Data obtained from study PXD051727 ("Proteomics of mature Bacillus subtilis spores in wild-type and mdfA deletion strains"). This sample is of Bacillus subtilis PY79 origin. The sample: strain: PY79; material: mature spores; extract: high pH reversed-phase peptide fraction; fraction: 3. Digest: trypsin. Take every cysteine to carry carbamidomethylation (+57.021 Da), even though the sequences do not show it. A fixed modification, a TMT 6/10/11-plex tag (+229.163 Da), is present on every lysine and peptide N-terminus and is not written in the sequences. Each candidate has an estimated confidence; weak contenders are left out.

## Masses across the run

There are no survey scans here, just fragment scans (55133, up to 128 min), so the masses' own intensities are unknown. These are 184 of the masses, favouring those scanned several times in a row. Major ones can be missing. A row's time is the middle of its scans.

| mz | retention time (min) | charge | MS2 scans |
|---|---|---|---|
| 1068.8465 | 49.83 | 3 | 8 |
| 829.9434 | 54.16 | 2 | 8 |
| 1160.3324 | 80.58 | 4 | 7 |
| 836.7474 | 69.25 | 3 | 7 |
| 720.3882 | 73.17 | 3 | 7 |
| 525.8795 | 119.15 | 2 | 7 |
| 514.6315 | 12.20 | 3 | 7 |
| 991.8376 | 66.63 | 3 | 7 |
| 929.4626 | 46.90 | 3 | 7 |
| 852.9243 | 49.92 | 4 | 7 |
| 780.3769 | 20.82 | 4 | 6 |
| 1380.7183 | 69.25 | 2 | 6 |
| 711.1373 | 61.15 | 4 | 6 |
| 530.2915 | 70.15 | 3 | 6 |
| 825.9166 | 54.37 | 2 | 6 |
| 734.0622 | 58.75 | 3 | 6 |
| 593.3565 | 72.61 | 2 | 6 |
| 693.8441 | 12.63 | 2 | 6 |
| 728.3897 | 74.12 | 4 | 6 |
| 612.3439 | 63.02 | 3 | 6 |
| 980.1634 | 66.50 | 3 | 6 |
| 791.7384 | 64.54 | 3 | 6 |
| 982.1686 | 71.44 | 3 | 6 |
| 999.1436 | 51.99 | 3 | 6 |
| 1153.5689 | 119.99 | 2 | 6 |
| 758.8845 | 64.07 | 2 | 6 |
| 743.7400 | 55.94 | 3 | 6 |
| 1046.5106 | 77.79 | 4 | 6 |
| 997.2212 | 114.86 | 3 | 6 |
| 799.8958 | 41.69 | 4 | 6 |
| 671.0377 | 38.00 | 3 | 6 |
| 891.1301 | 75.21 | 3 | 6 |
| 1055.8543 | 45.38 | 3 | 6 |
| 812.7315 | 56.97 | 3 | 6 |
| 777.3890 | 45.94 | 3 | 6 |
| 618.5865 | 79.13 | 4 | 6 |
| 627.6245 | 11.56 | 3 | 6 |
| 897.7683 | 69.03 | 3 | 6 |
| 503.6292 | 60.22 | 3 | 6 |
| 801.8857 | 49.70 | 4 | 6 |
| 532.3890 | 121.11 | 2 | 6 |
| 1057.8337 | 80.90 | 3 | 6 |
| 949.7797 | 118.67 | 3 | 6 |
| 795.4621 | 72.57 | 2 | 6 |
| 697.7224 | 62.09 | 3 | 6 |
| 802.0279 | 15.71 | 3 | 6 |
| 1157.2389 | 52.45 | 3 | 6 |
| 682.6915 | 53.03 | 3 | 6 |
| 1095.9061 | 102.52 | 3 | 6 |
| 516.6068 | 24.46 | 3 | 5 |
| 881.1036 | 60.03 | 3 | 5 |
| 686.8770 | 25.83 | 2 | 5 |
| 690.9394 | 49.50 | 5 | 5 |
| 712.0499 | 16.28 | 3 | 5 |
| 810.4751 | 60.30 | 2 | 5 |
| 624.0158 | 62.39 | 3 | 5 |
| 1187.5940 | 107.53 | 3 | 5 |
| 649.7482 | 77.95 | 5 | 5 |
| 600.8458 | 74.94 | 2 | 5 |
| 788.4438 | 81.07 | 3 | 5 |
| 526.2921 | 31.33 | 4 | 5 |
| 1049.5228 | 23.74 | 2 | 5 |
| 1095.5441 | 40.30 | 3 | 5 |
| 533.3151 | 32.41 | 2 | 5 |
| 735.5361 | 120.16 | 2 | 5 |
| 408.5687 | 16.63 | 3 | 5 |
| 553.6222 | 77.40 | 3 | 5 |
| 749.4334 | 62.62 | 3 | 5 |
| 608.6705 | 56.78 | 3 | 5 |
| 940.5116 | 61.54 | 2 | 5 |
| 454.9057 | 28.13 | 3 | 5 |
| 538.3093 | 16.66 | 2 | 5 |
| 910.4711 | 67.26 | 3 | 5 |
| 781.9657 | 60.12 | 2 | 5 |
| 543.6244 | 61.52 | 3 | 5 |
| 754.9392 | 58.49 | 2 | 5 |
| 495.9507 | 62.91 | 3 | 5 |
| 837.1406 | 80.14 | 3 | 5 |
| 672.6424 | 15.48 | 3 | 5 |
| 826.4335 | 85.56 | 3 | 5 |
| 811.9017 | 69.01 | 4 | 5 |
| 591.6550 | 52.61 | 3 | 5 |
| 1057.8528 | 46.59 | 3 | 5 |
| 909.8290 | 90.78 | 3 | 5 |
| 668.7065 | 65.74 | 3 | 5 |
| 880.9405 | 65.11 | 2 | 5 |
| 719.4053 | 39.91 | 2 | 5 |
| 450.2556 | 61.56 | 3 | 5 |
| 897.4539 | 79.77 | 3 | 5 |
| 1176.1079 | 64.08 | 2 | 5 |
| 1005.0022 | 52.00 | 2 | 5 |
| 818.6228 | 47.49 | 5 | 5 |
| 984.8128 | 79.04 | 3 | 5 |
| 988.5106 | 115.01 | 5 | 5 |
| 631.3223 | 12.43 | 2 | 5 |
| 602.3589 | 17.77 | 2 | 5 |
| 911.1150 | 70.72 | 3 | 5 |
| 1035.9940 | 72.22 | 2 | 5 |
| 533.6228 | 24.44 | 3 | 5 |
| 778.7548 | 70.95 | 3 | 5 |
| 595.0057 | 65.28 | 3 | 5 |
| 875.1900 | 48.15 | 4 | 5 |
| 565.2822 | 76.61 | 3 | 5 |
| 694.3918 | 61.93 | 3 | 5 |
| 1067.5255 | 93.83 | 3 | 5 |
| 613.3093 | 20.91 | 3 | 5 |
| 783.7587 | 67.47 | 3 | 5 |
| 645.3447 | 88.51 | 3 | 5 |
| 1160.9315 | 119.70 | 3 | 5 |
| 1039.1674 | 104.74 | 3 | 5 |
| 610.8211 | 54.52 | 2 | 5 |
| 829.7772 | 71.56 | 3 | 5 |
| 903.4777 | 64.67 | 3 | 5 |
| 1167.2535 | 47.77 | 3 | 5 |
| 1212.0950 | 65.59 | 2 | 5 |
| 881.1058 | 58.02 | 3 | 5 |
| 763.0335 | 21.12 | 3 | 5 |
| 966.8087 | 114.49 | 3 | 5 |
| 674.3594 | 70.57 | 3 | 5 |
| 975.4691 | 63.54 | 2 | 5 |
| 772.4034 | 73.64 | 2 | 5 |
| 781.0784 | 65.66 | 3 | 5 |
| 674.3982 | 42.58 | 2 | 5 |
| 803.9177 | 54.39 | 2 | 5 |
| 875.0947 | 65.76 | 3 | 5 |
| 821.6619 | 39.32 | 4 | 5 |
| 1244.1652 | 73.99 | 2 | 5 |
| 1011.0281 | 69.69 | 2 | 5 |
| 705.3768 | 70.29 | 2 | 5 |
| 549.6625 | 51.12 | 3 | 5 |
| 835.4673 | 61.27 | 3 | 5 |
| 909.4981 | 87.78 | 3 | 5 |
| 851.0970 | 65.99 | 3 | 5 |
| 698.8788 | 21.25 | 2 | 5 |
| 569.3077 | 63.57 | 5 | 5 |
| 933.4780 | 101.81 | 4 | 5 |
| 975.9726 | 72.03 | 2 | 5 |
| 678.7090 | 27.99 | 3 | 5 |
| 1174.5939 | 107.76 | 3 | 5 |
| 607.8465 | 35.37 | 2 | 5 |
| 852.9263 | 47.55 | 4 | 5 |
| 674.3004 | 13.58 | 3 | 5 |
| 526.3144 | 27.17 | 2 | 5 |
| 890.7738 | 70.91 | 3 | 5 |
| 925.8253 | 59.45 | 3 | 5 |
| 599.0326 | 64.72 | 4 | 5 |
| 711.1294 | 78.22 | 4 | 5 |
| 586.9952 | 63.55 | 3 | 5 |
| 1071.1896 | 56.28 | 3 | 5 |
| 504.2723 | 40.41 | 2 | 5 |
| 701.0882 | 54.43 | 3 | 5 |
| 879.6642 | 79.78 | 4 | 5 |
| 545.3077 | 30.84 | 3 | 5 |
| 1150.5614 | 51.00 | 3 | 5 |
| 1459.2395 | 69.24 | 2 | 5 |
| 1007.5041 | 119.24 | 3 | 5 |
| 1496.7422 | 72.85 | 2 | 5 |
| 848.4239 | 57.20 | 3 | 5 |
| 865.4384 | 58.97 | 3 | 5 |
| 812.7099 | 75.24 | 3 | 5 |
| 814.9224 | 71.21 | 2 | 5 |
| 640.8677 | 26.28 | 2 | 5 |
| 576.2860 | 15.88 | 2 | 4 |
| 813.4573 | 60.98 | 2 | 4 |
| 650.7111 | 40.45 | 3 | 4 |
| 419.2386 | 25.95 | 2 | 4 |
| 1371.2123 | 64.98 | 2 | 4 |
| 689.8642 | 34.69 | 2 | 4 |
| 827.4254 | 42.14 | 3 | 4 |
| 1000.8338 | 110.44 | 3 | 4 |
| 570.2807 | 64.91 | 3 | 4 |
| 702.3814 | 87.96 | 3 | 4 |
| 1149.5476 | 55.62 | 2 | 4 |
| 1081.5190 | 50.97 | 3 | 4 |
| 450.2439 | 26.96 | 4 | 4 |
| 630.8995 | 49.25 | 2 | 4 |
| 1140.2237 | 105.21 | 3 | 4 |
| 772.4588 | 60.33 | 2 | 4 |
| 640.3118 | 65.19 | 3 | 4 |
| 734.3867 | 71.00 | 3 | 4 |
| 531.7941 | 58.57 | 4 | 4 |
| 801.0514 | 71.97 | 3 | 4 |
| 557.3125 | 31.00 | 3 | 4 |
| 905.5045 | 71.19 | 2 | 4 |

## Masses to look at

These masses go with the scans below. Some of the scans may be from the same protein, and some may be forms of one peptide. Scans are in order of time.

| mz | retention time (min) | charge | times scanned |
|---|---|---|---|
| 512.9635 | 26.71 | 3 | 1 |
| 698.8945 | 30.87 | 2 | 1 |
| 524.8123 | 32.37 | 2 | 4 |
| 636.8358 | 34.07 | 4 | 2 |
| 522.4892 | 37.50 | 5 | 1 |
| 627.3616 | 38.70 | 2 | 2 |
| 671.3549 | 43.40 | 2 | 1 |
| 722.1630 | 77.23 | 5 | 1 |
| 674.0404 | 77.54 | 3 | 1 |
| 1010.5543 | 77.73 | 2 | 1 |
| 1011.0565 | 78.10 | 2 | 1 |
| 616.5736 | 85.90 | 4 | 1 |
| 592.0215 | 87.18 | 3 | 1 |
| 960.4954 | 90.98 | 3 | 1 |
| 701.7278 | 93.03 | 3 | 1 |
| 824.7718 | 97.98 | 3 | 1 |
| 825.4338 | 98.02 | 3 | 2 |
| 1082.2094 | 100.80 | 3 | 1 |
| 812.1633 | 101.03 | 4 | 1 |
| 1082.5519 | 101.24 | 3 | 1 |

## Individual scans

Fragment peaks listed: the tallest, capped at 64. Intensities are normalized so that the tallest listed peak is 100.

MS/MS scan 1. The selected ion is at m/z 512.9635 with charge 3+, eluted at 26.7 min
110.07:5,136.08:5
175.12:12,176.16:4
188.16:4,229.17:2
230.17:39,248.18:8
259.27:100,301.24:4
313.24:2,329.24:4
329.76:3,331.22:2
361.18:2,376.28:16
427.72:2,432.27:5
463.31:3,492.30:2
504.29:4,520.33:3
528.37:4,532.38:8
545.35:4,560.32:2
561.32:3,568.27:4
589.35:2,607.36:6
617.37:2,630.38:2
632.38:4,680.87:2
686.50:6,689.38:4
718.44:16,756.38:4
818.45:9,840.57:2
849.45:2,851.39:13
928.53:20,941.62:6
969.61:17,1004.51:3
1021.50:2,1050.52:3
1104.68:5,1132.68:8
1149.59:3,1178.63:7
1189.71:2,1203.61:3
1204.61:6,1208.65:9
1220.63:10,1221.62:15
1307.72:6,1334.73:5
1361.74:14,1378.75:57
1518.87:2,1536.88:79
Suggested sequence: VKPGEYTER
Chance of being right: 90%
Peak identities:
136.08,imm(Y)
175.12,y1
230.17,whole tag
301.24,a1
329.24,b1
568.27,y4
617.37,b7^2
686.50,b2
840.57,b4
851.39,y7
941.62,a5
969.61,b5
1104.68,a6
1132.68,b6
1208.65,y8
1536.88,precursor
Probable second peptide in the scan: TTLSADADRK/3 at m/z 512.63, with y1 376.28, b2 432.27, y2 532.38, b3 545.35, b4 632.38, y4 718.44, b6 818.45, b8 1004.51

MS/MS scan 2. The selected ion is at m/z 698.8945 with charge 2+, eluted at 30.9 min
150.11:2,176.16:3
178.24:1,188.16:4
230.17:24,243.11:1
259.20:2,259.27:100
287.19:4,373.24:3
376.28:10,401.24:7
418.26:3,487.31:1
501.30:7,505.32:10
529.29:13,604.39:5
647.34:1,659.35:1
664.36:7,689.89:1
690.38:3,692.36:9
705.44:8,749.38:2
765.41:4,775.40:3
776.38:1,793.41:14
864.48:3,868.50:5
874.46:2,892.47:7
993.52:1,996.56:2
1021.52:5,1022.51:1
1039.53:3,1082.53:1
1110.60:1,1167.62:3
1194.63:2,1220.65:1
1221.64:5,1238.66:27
Suggested sequence: GNQYTVEK
Chance of being right: 99%
Peak identities:
230.17,whole tag
259.20,a1
287.19,b1
373.24,a2
376.28,y1
401.24,b2
487.31,y2-H2O
501.30,a3
505.32,y2
529.29,b3
604.39,y3
664.36,a4
689.89,precursor-H2O^2
690.38,precursor-NH3^2
692.36,b4
705.44,y4
765.41,a5
775.40,b5-H2O
776.38,b5-NH3
793.41,b5
864.48,a6
868.50,y5
874.46,b6-H2O
892.47,b6
993.52,a7
996.56,y6
1021.52,b7
1110.60,y7

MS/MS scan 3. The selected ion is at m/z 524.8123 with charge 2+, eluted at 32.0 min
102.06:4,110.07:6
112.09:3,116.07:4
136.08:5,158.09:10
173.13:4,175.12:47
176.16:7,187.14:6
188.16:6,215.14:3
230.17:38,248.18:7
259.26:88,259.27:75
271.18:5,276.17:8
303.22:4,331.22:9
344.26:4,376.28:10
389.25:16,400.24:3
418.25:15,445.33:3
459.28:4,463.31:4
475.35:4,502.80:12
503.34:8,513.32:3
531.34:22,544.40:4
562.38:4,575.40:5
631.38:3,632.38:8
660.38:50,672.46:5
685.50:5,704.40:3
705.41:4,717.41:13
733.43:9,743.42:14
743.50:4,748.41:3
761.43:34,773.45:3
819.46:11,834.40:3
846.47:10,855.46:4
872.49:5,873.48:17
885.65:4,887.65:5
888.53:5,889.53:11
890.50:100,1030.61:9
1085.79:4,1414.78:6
Suggested sequence: TSIETIR
Chance of being right: 98%
Peak identities:
102.06,imm(E)
112.09,imm(R-NH3)
158.09,y1-NH3
175.12,y1
230.17,whole tag
271.18,y2-NH3
303.22,a1
331.22,b1
389.25,y3
400.24,b2-H2O
418.25,b2
503.34,a3
513.32,b3-H2O
531.34,b3
631.38,y5
632.38,a4
660.38,b4
733.43,a5
743.42,b5-H2O
761.43,b5

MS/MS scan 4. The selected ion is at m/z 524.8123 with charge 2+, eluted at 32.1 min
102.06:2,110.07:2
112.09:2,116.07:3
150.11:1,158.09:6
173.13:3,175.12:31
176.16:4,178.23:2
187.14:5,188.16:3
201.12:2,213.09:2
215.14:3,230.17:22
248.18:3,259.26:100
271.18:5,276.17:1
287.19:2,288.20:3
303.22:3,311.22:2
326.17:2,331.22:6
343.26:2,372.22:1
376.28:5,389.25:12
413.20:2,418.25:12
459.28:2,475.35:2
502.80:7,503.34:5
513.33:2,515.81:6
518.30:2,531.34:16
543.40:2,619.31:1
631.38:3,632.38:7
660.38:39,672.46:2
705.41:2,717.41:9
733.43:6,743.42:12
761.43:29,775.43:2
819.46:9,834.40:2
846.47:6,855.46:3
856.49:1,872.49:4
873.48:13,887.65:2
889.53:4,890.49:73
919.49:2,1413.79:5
Same precursor as scan 3 and at about the same time. Shared peaks include scan 3's b1, b2, b3, b4, b5, y1, y3 and y5.
Suggested sequence: TSIETIR
Chance of being right: 99%
Peak identities:
102.06,imm(E)
112.09,imm(R-NH3)
158.09,y1-NH3
175.12,y1
230.17,whole tag
271.18,y2-NH3
288.20,y2
303.22,a1
331.22,b1
372.22,y3-NH3
389.25,y3
418.25,b2
503.34,a3
513.33,b3-H2O
515.81,precursor-H2O^2
518.30,y4
531.34,b3
631.38,y5
632.38,a4
660.38,b4
733.43,a5
743.42,b5-H2O
761.43,b5
856.49,b6-H2O

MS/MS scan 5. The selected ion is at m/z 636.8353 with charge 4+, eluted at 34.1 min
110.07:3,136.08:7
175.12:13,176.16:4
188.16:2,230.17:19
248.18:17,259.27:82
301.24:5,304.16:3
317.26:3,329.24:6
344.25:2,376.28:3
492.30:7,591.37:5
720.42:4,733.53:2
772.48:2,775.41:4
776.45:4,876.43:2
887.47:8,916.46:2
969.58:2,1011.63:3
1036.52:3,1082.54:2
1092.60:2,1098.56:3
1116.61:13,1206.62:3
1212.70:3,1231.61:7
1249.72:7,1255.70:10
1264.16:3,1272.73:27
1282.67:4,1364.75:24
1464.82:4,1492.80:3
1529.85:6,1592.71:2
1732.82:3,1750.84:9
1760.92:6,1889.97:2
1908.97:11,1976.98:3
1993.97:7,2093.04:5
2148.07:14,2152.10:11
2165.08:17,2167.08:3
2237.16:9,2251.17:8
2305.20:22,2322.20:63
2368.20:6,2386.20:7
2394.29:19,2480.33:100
Suggested sequence: VYVEGKDDQM[+15.9949]EEKDR
Chance of being right: 99%
Peak identities:
136.08,imm(Y)
175.12,y1
230.17,whole tag
301.24,a1
329.24,b1
492.30,b2
591.37,b3
720.42,b4
776.45,y4
1231.61,y8-CH4SO
1249.72,b7
1364.75,b8
1464.82,a9
1492.80,b9
1760.92,y11-CH4SO
1889.97,y12-CH4SO
2152.10,y14-CH4SO
2237.16,b13-H2O

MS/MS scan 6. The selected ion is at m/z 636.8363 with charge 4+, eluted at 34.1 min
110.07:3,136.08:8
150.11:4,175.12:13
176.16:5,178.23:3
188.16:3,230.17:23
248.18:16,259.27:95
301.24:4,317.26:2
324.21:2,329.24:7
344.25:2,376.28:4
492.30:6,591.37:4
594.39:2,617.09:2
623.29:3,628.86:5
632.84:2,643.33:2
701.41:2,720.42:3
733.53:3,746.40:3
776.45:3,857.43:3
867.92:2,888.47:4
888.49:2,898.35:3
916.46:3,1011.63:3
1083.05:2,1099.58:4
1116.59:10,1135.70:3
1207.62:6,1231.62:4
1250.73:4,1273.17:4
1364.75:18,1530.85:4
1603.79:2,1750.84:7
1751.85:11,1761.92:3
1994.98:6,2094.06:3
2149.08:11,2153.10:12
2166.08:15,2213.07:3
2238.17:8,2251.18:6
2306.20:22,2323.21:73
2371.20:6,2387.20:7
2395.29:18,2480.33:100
The same precursor as scan 5 and at about the same time. Recurring here: scan 5's b1, b2, b3, b4, b8, y1 and y4.
Suggested sequence: VYVEGKDDQM[+15.9949]EEKDR
Chance of being right: 99%
Peak identities:
136.08,imm(Y)
175.12,y1
230.17,whole tag
301.24,a1
324.21,y3^2
329.24,b1
492.30,b2
591.37,b3
720.42,b4
776.45,y4
888.47,y5-NH3
1116.59,y7-CH4SO
1231.62,y8-CH4SO
1364.75,b8
1751.85,b11-NH3
2238.17,b13-NH3

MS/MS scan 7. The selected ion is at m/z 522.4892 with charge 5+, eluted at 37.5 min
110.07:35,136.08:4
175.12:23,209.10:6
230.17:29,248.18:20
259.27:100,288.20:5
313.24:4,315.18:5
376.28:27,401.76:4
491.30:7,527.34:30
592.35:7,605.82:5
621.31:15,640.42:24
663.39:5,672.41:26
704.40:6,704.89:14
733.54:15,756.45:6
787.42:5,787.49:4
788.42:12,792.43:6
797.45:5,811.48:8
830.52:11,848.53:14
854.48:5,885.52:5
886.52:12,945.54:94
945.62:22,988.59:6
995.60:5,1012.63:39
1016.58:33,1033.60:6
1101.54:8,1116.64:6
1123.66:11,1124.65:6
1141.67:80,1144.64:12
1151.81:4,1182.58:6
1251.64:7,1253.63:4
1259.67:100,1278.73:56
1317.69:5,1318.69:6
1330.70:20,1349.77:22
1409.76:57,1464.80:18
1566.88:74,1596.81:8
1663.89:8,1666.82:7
Suggested sequence: KNEN[+0.9840]AQDAHEAIRPTSVLR
Chance of being right: 95%
Peak identities:
110.07,imm(H)
175.12,y1
209.10,int(AH)
230.17,whole tag
288.20,y2
672.41,y6
788.42,y14-NH3^2
811.48,y7-NH3
830.52,b3
945.54,b4
988.59,a5
995.60,y9-NH3
1012.63,y9
1016.58,b5
1116.64,a6
1123.66,y10-H2O
1124.65,y10-NH3
1141.67,y10
1144.64,b6
1259.67,b7
1278.73,y11
1330.70,b8
1349.77,y12
1464.80,y13
1596.81,b10
1663.89,y15

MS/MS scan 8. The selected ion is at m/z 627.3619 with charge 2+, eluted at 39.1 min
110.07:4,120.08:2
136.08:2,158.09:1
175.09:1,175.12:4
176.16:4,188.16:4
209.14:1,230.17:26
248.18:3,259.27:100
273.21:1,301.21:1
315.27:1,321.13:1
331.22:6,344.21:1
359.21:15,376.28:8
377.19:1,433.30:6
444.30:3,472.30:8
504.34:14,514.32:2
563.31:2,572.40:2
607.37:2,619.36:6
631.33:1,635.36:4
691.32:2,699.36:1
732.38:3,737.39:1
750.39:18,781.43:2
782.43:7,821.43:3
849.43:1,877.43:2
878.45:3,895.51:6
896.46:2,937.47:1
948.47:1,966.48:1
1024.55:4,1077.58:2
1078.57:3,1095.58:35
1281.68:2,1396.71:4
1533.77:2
Suggested sequence: ELYDAGK
Chance of being right: 99%
Peak identities:
136.08,imm(Y)
230.17,whole tag
331.22,a1
359.21,b1
376.28,y1
433.30,y2
444.30,a2
472.30,b2
504.34,y3
607.37,a3
619.36,y4
635.36,b3
732.38,b4-H2O
750.39,b4
782.43,y5
821.43,b5
878.45,b6
895.51,y6

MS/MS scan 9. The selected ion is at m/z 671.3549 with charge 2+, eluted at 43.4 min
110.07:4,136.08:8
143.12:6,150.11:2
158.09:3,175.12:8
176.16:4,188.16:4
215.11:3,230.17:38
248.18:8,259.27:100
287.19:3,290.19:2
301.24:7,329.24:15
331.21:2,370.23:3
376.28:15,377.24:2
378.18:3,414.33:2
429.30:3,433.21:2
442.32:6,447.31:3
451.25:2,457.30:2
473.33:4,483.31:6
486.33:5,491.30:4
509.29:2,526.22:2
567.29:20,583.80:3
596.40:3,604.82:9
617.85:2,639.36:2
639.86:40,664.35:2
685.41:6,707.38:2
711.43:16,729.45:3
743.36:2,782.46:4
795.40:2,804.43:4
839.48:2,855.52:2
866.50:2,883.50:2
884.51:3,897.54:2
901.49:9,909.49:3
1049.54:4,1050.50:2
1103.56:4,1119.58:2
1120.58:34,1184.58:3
Suggested sequence: GM[+15.9949]LIDATYGR
Chance of being right: 90%
Peak identities:
136.08,imm(Y)
158.09,y1-NH3
175.12,y1
215.11,y2-NH3
230.17,whole tag
287.19,b1
370.23,b2-CH4SO
378.18,y3-NH3
483.31,b3-CH4SO
567.29,y5
596.40,b4-CH4SO
639.36,precursor-CH4SO^2
711.43,b5-CH4SO
782.46,b6-CH4SO
795.40,y7

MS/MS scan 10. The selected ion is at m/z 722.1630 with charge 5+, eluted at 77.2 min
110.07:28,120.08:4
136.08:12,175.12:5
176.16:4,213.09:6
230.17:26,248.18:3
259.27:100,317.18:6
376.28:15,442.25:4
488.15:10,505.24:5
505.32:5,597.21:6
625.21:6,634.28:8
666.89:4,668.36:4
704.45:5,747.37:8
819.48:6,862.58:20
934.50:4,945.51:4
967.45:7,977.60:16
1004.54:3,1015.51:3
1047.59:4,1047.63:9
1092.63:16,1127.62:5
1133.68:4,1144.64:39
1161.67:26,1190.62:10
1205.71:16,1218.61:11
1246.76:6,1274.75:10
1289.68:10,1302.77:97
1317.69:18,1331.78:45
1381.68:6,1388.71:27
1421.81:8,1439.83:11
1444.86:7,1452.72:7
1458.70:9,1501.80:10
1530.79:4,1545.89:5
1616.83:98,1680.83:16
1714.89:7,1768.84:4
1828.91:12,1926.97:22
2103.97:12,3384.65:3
Suggested sequence: M[+15.9949]ESRPYSWVALDPDCDHPLDDKEK
Chance of being right: 99%
Peak identities:
110.07,imm(H)
136.08,imm(Y)
230.17,whole tag
376.28,y1
442.25,b2-CH4SO
488.15,int(DPDC)
505.32,y2
625.21,int(PDCDH)
862.58,y3
977.60,y4
1092.63,y5
1205.71,y6
1218.61,b8-CH4SO
1302.77,y7
1317.69,b9-CH4SO
1381.68,b9
1388.71,b10-CH4SO
1421.81,y8-H2O
1439.83,y8
1452.72,b10
1501.80,b11-CH4SO
1616.83,b12-CH4SO
1680.83,b12
1714.89,y10
1828.91,b14-CH4SO
1926.97,y12
2103.97,b16-CH4SO

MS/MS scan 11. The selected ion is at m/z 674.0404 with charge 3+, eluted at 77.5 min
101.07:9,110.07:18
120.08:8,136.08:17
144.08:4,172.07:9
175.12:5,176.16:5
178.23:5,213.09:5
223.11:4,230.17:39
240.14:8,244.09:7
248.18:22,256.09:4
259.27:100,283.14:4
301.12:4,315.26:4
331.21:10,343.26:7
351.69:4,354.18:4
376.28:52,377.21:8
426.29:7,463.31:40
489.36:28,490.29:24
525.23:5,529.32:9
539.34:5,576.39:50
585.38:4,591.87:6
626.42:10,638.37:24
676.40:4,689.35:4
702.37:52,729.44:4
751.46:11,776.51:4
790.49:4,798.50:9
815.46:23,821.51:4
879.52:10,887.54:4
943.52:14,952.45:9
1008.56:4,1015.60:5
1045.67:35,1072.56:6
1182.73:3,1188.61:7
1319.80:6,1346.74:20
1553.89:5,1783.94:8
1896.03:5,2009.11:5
Suggested sequence: M[+15.9949]LPDLQEGDTVLSK
Chance of being right: 99%
Peak identities:
101.07,imm(Q)
230.17,whole tag
376.28,y1
377.21,b1
426.29,b2-CH4SO
463.31,y2
490.29,b2
576.39,y3
638.37,b4-CH4SO
702.37,b4
751.46,b5-CH4SO
776.51,y5
815.46,b5
879.52,b6-CH4SO
943.52,b6
1008.56,b7-CH4SO
1072.56,b7

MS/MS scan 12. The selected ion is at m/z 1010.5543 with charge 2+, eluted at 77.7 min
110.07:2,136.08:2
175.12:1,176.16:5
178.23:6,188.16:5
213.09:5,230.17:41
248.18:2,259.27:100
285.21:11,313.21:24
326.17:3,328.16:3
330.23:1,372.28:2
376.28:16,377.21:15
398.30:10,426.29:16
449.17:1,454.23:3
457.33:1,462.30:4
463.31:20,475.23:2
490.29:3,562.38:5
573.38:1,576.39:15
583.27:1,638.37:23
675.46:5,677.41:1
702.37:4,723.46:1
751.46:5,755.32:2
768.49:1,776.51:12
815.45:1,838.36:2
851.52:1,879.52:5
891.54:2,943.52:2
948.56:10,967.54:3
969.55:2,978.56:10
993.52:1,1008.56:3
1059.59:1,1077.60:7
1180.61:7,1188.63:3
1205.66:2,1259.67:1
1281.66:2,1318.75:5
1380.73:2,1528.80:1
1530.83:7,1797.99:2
Same neutral mass as scan 11, in a different charge state and at about the same time. Recurring here: that scan's b2, b4, b5, b6, y1, y2, y3 and y5.
Suggested sequence: M[+15.9949]LPDLQEGDTVLSK
Chance of being right: 99%
Peak identities:
230.17,whole tag
326.17,int(LPD)
376.28,y1
377.21,b1
426.29,b2-CH4SO
454.23,int(PDLQ)
462.30,a2
463.31,y2
490.29,b2
576.39,y3
583.27,int(PDLQE)
638.37,b4-CH4SO
675.46,y4
702.37,b4
751.46,b5-CH4SO
776.51,y5
815.45,b5
879.52,b6-CH4SO
891.54,y6
943.52,b6
948.56,y7
978.56,precursor-CH4SO^2
1008.56,b7-CH4SO
1059.59,y8-H2O
1077.60,y8
1180.61,b9-CH4SO
1188.63,y9-NH3
1205.66,y9
1281.66,b10-CH4SO
1318.75,y10
1380.73,b11-CH4SO
1530.83,y12

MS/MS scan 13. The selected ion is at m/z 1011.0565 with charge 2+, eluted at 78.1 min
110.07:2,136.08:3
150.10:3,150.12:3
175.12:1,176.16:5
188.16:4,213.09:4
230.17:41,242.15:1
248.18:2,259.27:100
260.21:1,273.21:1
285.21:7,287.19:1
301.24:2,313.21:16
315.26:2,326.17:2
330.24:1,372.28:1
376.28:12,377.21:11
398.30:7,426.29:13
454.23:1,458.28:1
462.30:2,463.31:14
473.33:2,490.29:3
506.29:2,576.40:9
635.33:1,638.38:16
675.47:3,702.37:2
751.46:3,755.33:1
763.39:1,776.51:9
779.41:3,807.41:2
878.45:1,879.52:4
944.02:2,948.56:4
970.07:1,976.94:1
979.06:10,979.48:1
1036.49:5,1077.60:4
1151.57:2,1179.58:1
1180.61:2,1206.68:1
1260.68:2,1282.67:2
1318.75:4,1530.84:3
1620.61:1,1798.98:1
Suggested sequence: M[+15.9949]LPDLQEGDTVLSK with an M+1 precursor
Chance of being right: 99%
Peak identities:
230.17,whole tag
326.17,int(LPD)
376.28,y1
377.21,b1
426.29,b2-CH4SO
454.23,int(PDLQ)
462.30,a2
463.31,y2
490.29,b2
576.40,y3
638.38,b4-CH4SO
675.47,y4
702.37,b4
751.46,b5-CH4SO
776.51,y5
879.52,b6-CH4SO
948.56,y7
1077.60,y8
1180.61,b9-CH4SO
1318.75,y10
1530.84,y12

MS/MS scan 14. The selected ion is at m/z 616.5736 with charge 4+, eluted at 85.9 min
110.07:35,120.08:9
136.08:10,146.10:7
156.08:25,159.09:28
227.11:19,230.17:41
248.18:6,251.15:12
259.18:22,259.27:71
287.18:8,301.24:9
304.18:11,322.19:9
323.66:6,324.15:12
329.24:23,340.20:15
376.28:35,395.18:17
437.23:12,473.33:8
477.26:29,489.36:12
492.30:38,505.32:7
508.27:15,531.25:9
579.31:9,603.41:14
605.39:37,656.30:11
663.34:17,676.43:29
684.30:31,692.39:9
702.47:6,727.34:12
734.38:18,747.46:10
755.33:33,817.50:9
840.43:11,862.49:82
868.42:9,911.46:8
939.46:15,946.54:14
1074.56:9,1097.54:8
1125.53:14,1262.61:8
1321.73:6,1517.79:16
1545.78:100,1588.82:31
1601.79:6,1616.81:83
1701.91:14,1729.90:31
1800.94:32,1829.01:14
Suggested sequence: VYLAADPDREGEAIAWHLAH
Chance of being right: 99%
Peak identities:
110.07,imm(H)
136.08,imm(Y)
156.08,y1
159.09,imm(W)
227.11,y2
230.17,whole tag
251.15,int(HL)
301.24,a1
322.19,y3-H2O
324.15,int(WH)
329.24,b1
340.20,y3
395.18,int(AWH)
437.23,int(WHL)
477.26,y4
492.30,b2
508.27,int(IAWH)
605.39,b3
663.34,y5
676.43,b4
684.30,int(PDREGE)
734.38,y6
747.46,b5
862.49,b6
1517.79,a12
1545.78,b12
1588.82,a13
1601.79,y14
1616.81,b13
1701.91,a14
1729.90,b14
1800.94,b15

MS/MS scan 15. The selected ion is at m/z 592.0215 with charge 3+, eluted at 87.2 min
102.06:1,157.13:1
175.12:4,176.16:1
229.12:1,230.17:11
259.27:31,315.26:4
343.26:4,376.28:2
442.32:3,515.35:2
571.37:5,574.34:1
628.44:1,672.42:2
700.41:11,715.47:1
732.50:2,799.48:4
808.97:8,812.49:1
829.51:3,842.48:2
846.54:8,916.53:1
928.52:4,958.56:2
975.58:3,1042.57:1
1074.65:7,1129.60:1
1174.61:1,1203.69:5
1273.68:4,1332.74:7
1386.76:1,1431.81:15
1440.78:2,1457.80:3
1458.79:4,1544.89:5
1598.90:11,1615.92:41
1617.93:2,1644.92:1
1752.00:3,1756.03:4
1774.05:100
Suggested sequence: IVEEVENSLKR
Chance of being right: 99%
Peak identities:
102.06,imm(E)
175.12,y1
230.17,whole tag
315.26,a1
343.26,b1
442.32,b2
515.35,y2-NH3
571.37,b3
628.44,y3-NH3
672.42,a4
700.41,b4
715.47,y4-NH3
732.50,y4
799.48,b5
829.51,y5-NH3
846.54,y5
928.52,b6
958.56,y6-NH3
975.58,y6
1042.57,b7
1074.65,y7
1129.60,b8
1203.69,y8
1332.74,y9
1431.81,y10
1774.05,precursor

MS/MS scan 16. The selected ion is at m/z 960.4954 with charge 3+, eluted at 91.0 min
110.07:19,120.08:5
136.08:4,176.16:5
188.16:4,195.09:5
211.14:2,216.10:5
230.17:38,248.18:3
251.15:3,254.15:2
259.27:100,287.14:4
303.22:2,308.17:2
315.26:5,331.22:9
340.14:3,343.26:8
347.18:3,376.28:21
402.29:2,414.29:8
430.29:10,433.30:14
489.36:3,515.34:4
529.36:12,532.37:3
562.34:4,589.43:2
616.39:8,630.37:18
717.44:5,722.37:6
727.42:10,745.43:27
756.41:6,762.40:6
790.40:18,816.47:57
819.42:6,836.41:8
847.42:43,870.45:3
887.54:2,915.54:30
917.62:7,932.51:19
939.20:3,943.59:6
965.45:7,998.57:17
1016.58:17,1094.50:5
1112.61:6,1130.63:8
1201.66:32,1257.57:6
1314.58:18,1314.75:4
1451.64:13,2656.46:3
Suggested sequence: TVVSEAVTNAIIHGYEENCEGK with an M+1 precursor
Chance of being right: 99%
Peak identities:
110.07,imm(H)
136.08,imm(Y)
195.09,int(HG)
216.10,int(TN)
230.17,whole tag
251.15,int(IH)
287.14,int(TNA)
303.22,a1
308.17,int(IHG)
331.22,b1
376.28,y1
402.29,a2
430.29,b2
433.30,y2
529.36,b3
562.34,y3
616.39,b4
717.44,a5
722.37,y4
727.42,b5-H2O
745.43,b5
816.47,b6
836.41,y5
887.54,a7
915.54,b7
965.45,y6
998.57,b8-H2O
1016.58,b8
1094.50,y7
1112.61,b9-H2O
1130.63,b9
1201.66,b10
1257.57,y8
1314.58,y9
1314.75,b11
1451.64,y10

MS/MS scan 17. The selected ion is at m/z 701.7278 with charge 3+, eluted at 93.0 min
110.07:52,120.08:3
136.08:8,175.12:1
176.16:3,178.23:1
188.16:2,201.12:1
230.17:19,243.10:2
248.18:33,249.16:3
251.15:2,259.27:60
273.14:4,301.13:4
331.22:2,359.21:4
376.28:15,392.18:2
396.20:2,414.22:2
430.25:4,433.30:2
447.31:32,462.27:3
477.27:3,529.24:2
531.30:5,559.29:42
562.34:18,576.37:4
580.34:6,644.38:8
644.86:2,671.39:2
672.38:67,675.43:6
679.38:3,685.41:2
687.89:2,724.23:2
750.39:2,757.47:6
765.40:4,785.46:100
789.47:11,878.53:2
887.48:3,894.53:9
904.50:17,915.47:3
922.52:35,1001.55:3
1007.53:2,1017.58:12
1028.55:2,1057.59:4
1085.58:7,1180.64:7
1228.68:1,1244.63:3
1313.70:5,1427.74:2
Suggested sequence: EAEILHYIDNLDAK with an M+1 precursor
Chance of being right: 99%
Peak identities:
110.07,imm(H)
136.08,imm(Y)
230.17,whole tag
251.15,int(LH)
273.14,int(HY-CO)
301.13,int(HY)
331.22,a1
359.21,b1
376.28,y1
392.18,int(YID)
414.22,int(LHY)
430.25,b2
447.31,y2
529.24,int(HYID)
531.30,a3
559.29,b3
562.34,y3
644.38,a4
672.38,b4
675.43,y4
757.47,a5
785.46,b5
789.47,y5
887.48,y6-NH3
894.53,a6
904.50,y6
922.52,b6
1017.58,y7
1057.59,a7
1085.58,b7
1180.64,y8
1313.70,b9
1427.74,b10

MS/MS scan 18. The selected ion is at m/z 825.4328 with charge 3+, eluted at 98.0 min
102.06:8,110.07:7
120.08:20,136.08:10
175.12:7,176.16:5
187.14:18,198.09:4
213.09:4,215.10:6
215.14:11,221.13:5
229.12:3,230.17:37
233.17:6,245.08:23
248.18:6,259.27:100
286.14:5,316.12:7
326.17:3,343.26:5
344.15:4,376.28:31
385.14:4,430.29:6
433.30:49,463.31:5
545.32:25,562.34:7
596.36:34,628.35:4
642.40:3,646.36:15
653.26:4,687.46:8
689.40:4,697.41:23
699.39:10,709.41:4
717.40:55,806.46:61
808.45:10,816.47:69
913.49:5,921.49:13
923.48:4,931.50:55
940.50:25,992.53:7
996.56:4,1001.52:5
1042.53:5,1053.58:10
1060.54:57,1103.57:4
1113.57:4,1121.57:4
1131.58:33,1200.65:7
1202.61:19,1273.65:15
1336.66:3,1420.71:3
Suggested sequence: ISN[+0.9840]TAVDEAAAFIDQTYGK with an M+1 precursor
Chance of being right: 90%
Peak identities:
102.06,imm(E)
120.08,imm(F)
136.08,imm(Y)
215.10,int(VD)
229.12,int(ID)
230.17,whole tag
245.08,int(DE)
286.14,int(AVD)
316.12,int(DEA)
343.26,b1
344.15,int(VDE)
376.28,y1
430.29,b2
433.30,y2
545.32,b3
596.36,y3
628.35,b4-H2O
646.36,b4
689.40,a5
697.41,y4
699.39,b5-H2O
717.40,b5
808.45,y5-NH3
816.47,b6
913.49,b7-H2O
923.48,y6-NH3
931.50,b7
940.50,y6
1042.53,b8-H2O
1053.58,y7
1060.54,b8
1113.57,b9-H2O
1131.58,b9
1200.65,y8
1202.61,b10
1273.65,b11

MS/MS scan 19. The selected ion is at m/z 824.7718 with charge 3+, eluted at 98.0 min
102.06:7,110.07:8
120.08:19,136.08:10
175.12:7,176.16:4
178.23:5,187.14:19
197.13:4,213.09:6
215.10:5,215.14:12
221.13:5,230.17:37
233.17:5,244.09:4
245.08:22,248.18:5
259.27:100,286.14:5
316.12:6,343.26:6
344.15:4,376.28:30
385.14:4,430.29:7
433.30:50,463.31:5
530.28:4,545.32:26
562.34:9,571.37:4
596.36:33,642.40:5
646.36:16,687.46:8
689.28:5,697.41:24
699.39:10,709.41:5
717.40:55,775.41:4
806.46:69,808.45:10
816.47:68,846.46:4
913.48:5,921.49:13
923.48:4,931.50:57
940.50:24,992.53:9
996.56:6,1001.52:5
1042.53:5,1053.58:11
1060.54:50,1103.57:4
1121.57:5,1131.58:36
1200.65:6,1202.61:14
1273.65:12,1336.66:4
Suggested sequence: ISNTAVDEAAAFIDQTYGK
Chance of being right: 99%
Peak identities:
102.06,imm(E)
120.08,imm(F)
136.08,imm(Y)
230.17,whole tag
286.14,int(AVD)
316.12,int(DEA)
343.26,b1
344.15,int(VDE)
376.28,y1
430.29,b2
433.30,y2
596.36,y3
697.41,y4
699.39,b5-NH3
808.45,y5-NH3
913.48,b7-NH3
940.50,y6
1042.53,b8-NH3
1053.58,y7
1200.65,y8

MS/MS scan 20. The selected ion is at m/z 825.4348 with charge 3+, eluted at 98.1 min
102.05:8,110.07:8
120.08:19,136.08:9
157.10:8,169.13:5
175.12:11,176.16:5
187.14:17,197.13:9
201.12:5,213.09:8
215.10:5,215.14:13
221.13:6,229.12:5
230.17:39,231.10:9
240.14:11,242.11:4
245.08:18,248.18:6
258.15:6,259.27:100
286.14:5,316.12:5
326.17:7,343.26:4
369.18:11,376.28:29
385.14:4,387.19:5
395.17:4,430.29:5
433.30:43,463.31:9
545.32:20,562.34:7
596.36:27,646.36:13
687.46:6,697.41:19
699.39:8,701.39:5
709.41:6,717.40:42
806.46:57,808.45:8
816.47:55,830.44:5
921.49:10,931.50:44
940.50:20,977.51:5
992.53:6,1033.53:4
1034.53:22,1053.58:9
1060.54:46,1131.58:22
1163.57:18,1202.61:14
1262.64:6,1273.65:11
Suggested sequence: ISN[+0.9840]TAVDEAAAFIDQTYGK with an M+1 precursor
Chance of being right: 90%
Peak identities:
102.05,imm(E)
120.08,imm(F)
136.08,imm(Y)
201.12,int(ID-CO)
215.10,int(VD)
229.12,int(ID)
230.17,whole tag
245.08,int(DE)
286.14,int(AVD)
316.12,int(DEA)
343.26,b1
376.28,y1
387.19,int(N[+0.9840]TAV)
430.29,b2
433.30,y2
545.32,b3
596.36,y3
646.36,b4
697.41,y4
699.39,b5-H2O
717.40,b5
808.45,y5-NH3
816.47,b6
931.50,b7
940.50,y6
1053.58,y7
1060.54,b8
1131.58,b9
1202.61,b10
1273.65,b11

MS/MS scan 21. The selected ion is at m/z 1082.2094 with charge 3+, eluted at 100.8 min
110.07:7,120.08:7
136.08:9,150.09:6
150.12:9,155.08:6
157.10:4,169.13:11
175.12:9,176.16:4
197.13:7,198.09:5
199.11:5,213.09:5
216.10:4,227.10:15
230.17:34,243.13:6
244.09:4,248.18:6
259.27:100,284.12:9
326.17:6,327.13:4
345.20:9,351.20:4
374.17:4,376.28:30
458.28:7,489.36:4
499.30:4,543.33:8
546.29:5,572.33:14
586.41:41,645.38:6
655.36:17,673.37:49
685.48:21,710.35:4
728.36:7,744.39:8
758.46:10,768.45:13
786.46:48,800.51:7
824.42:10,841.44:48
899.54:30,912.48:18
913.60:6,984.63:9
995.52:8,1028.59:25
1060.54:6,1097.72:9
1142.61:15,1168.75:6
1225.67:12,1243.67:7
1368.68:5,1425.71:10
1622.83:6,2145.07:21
Suggested sequence: DINTILENTISDPVGPEFM[+15.9949]APPTREEI with an M+1 precursor
Chance of being right: 98%
Peak identities:
120.08,imm(F)
155.08,int(GP)
157.10,int(VG)
169.13,int(PV-CO)
197.13,int(PV)
198.09,int(NT-H2O)
199.11,int(PT)
213.09,int(DP)
216.10,int(NT)
227.10,int(PE)
230.17,whole tag
243.13,y2-H2O
244.09,int(EN)
284.12,int(GPE)
345.20,b1
351.20,int(PVGP)
374.17,int(PEF)
458.28,b2
546.29,y4
572.33,b3
645.38,a4
655.36,b4-H2O
673.37,b4
710.35,int(PPTREE)
744.39,y6
758.46,a5
768.45,b5-H2O
786.46,b5
824.42,y7-NH3
841.44,y7
899.54,b6
912.48,y8
995.52,y9-CH4SO
1028.59,b7
1225.67,b9-H2O
1243.67,b9
1368.68,y12-CH4SO
1425.71,y13-CH4SO

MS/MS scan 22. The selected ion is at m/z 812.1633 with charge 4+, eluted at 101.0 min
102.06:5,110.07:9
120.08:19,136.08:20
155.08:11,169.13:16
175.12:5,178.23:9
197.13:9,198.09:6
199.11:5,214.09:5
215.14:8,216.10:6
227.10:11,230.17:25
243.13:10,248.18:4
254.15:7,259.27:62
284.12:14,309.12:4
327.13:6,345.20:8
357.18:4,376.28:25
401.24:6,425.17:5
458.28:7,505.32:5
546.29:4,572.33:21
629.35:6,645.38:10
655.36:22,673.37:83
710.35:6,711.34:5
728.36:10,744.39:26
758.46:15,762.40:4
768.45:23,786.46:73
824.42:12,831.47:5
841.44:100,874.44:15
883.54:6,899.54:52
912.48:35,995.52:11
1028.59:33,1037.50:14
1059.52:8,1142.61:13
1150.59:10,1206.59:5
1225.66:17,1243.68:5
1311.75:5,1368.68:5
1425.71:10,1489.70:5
Suggested sequence: DINTILENTISDPVGPEFM[+15.9949]APPTREEI with an M+2 precursor
Chance of being right: 99%
Peak identities:
102.06,imm(E)
120.08,imm(F)
155.08,int(GP)
169.13,int(PV-CO)
197.13,int(PV)
198.09,int(NT-H2O)
199.11,int(PT)
215.14,int(TI)
216.10,int(NT)
227.10,int(PE)
230.17,whole tag
243.13,y2-H2O
254.15,int(PVG)
284.12,int(GPE)
345.20,b1
357.18,int(LEN)
458.28,b2
546.29,y4
572.33,b3
645.38,a4
655.36,b4-H2O
673.37,b4
710.35,int(PPTREE)
744.39,y6
758.46,a5
768.45,b5-H2O
786.46,b5
824.42,y7-NH3
841.44,y7
899.54,b6
912.48,y8
995.52,y9-CH4SO
1028.59,b7
1059.52,y9
1206.59,y10
1225.66,b9-H2O
1243.68,b9
1368.68,y12-CH4SO
1425.71,y13-CH4SO
1489.70,y13

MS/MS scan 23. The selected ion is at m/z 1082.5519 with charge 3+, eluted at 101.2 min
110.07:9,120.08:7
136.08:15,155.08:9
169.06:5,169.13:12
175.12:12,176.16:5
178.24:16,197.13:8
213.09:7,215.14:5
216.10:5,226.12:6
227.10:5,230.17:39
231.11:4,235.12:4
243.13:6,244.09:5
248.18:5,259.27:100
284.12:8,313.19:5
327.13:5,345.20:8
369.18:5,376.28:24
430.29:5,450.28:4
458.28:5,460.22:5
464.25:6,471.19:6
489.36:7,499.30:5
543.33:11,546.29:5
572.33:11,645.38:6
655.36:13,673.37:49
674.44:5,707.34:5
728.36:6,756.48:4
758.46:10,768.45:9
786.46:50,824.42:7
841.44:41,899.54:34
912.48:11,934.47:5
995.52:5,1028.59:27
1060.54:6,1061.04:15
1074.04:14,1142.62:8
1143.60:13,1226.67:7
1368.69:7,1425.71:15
Suggested sequence: DINTILENTISDPVGPEFM[+15.9949]APPTREEI with an M+2 precursor
Chance of being right: 75%
Also possible: DINTILEN[+0.9840]TISDPVGPEFM[+15.9949]APPTREEI with an M+1 precursor [15%]
Peak identities (first sequence):
120.08,imm(F)
230.17,whole tag
243.13,y2-H2O
284.12,int(GPE)
345.20,b1
369.18,int(DPVG)
430.29,a2
458.28,b2
546.29,y4
572.33,b3
645.38,a4
655.36,b4-H2O
673.37,b4
758.46,a5
768.45,b5-H2O
786.46,b5
824.42,y7-NH3
841.44,y7
899.54,b6
912.48,y8
995.52,y9-CH4SO
1028.59,b7
1368.69,y12-CH4SO
1425.71,y13-CH4SO

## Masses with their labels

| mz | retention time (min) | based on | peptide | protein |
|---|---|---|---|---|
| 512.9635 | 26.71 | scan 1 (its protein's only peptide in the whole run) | VKPGEYTER | yhaM (rests on one peptide) |
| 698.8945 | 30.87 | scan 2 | GNQYTVEK | topA |
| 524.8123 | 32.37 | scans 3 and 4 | TSIETIR | yhdN |
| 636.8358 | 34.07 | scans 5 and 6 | VYVEGKDDQM[+15.9949]EEKDR | topA |
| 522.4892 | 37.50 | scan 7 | KNEN[+0.9840]AQDAHEAIRPTSVLR | topA |
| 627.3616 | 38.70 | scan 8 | ELYDAGK | yhdN |
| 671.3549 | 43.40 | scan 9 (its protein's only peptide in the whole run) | GM[+15.9949]LIDATYGR | remA (rests on one peptide) |
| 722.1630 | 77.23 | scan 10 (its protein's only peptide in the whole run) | M[+15.9949]ESRPYSWVALDPDCDHPLDDKEK | cotX (rests on one peptide) |
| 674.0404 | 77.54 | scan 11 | M[+15.9949]LPDLQEGDTVLSK | topA |
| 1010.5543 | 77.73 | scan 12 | M[+15.9949]LPDLQEGDTVLSK | topA |
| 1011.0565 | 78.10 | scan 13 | M[+15.9949]LPDLQEGDTVLSK with an M+1 precursor | topA |
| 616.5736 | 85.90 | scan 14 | VYLAADPDREGEAIAWHLAH | topA |
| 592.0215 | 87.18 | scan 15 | IVEEVENSLKR | yhdN |
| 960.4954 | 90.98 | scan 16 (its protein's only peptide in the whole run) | TVVSEAVTNAIIHGYEENCEGK with an M+1 precursor | spoIIAB (rests on one peptide) |
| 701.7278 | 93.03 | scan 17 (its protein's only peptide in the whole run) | EAEILHYIDNLDAK with an M+1 precursor | yhaM (rests on one peptide) |
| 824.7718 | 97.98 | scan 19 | ISNTAVDEAAAFIDQTYGK | topA |
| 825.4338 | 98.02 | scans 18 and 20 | ISN[+0.9840]TAVDEAAAFIDQTYGK with an M+1 precursor | topA |
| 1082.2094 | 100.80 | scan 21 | DINTILENTISDPVGPEFM[+15.9949]APPTREEI with an M+1 precursor | yhdN |
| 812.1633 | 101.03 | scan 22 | DINTILENTISDPVGPEFM[+15.9949]APPTREEI with an M+2 precursor | yhdN |
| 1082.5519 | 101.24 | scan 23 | DINTILENTISDPVGPEFM[+15.9949]APPTREEI with an M+2 precursor (uncertain) | yhdN |

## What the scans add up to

- Scans 1 and 17: 2 peptides of 3'-5' exoribonuclease YhaM (yhaM, O07521). These scans cover residues 266-279 and 290-298 of its 314 residues.
- Scans 2, 5, 6, 7, 11, 12, 13, 14, 18, 19 and 20: 6 peptides of DNA topoisomerase 1 (topA, P39814). These scans cover residues 77-96, 233-240, 306-324, 336-354 and 417-445 of its 691 residues.
- Scans 3, 4, 8, 15, 21, 22 and 23: 4 peptides of Aldo-keto reductase YhdN (yhdN, P80874). These scans cover residues 35-41, 103-113, 142-148 and 305-331 of its 331 residues.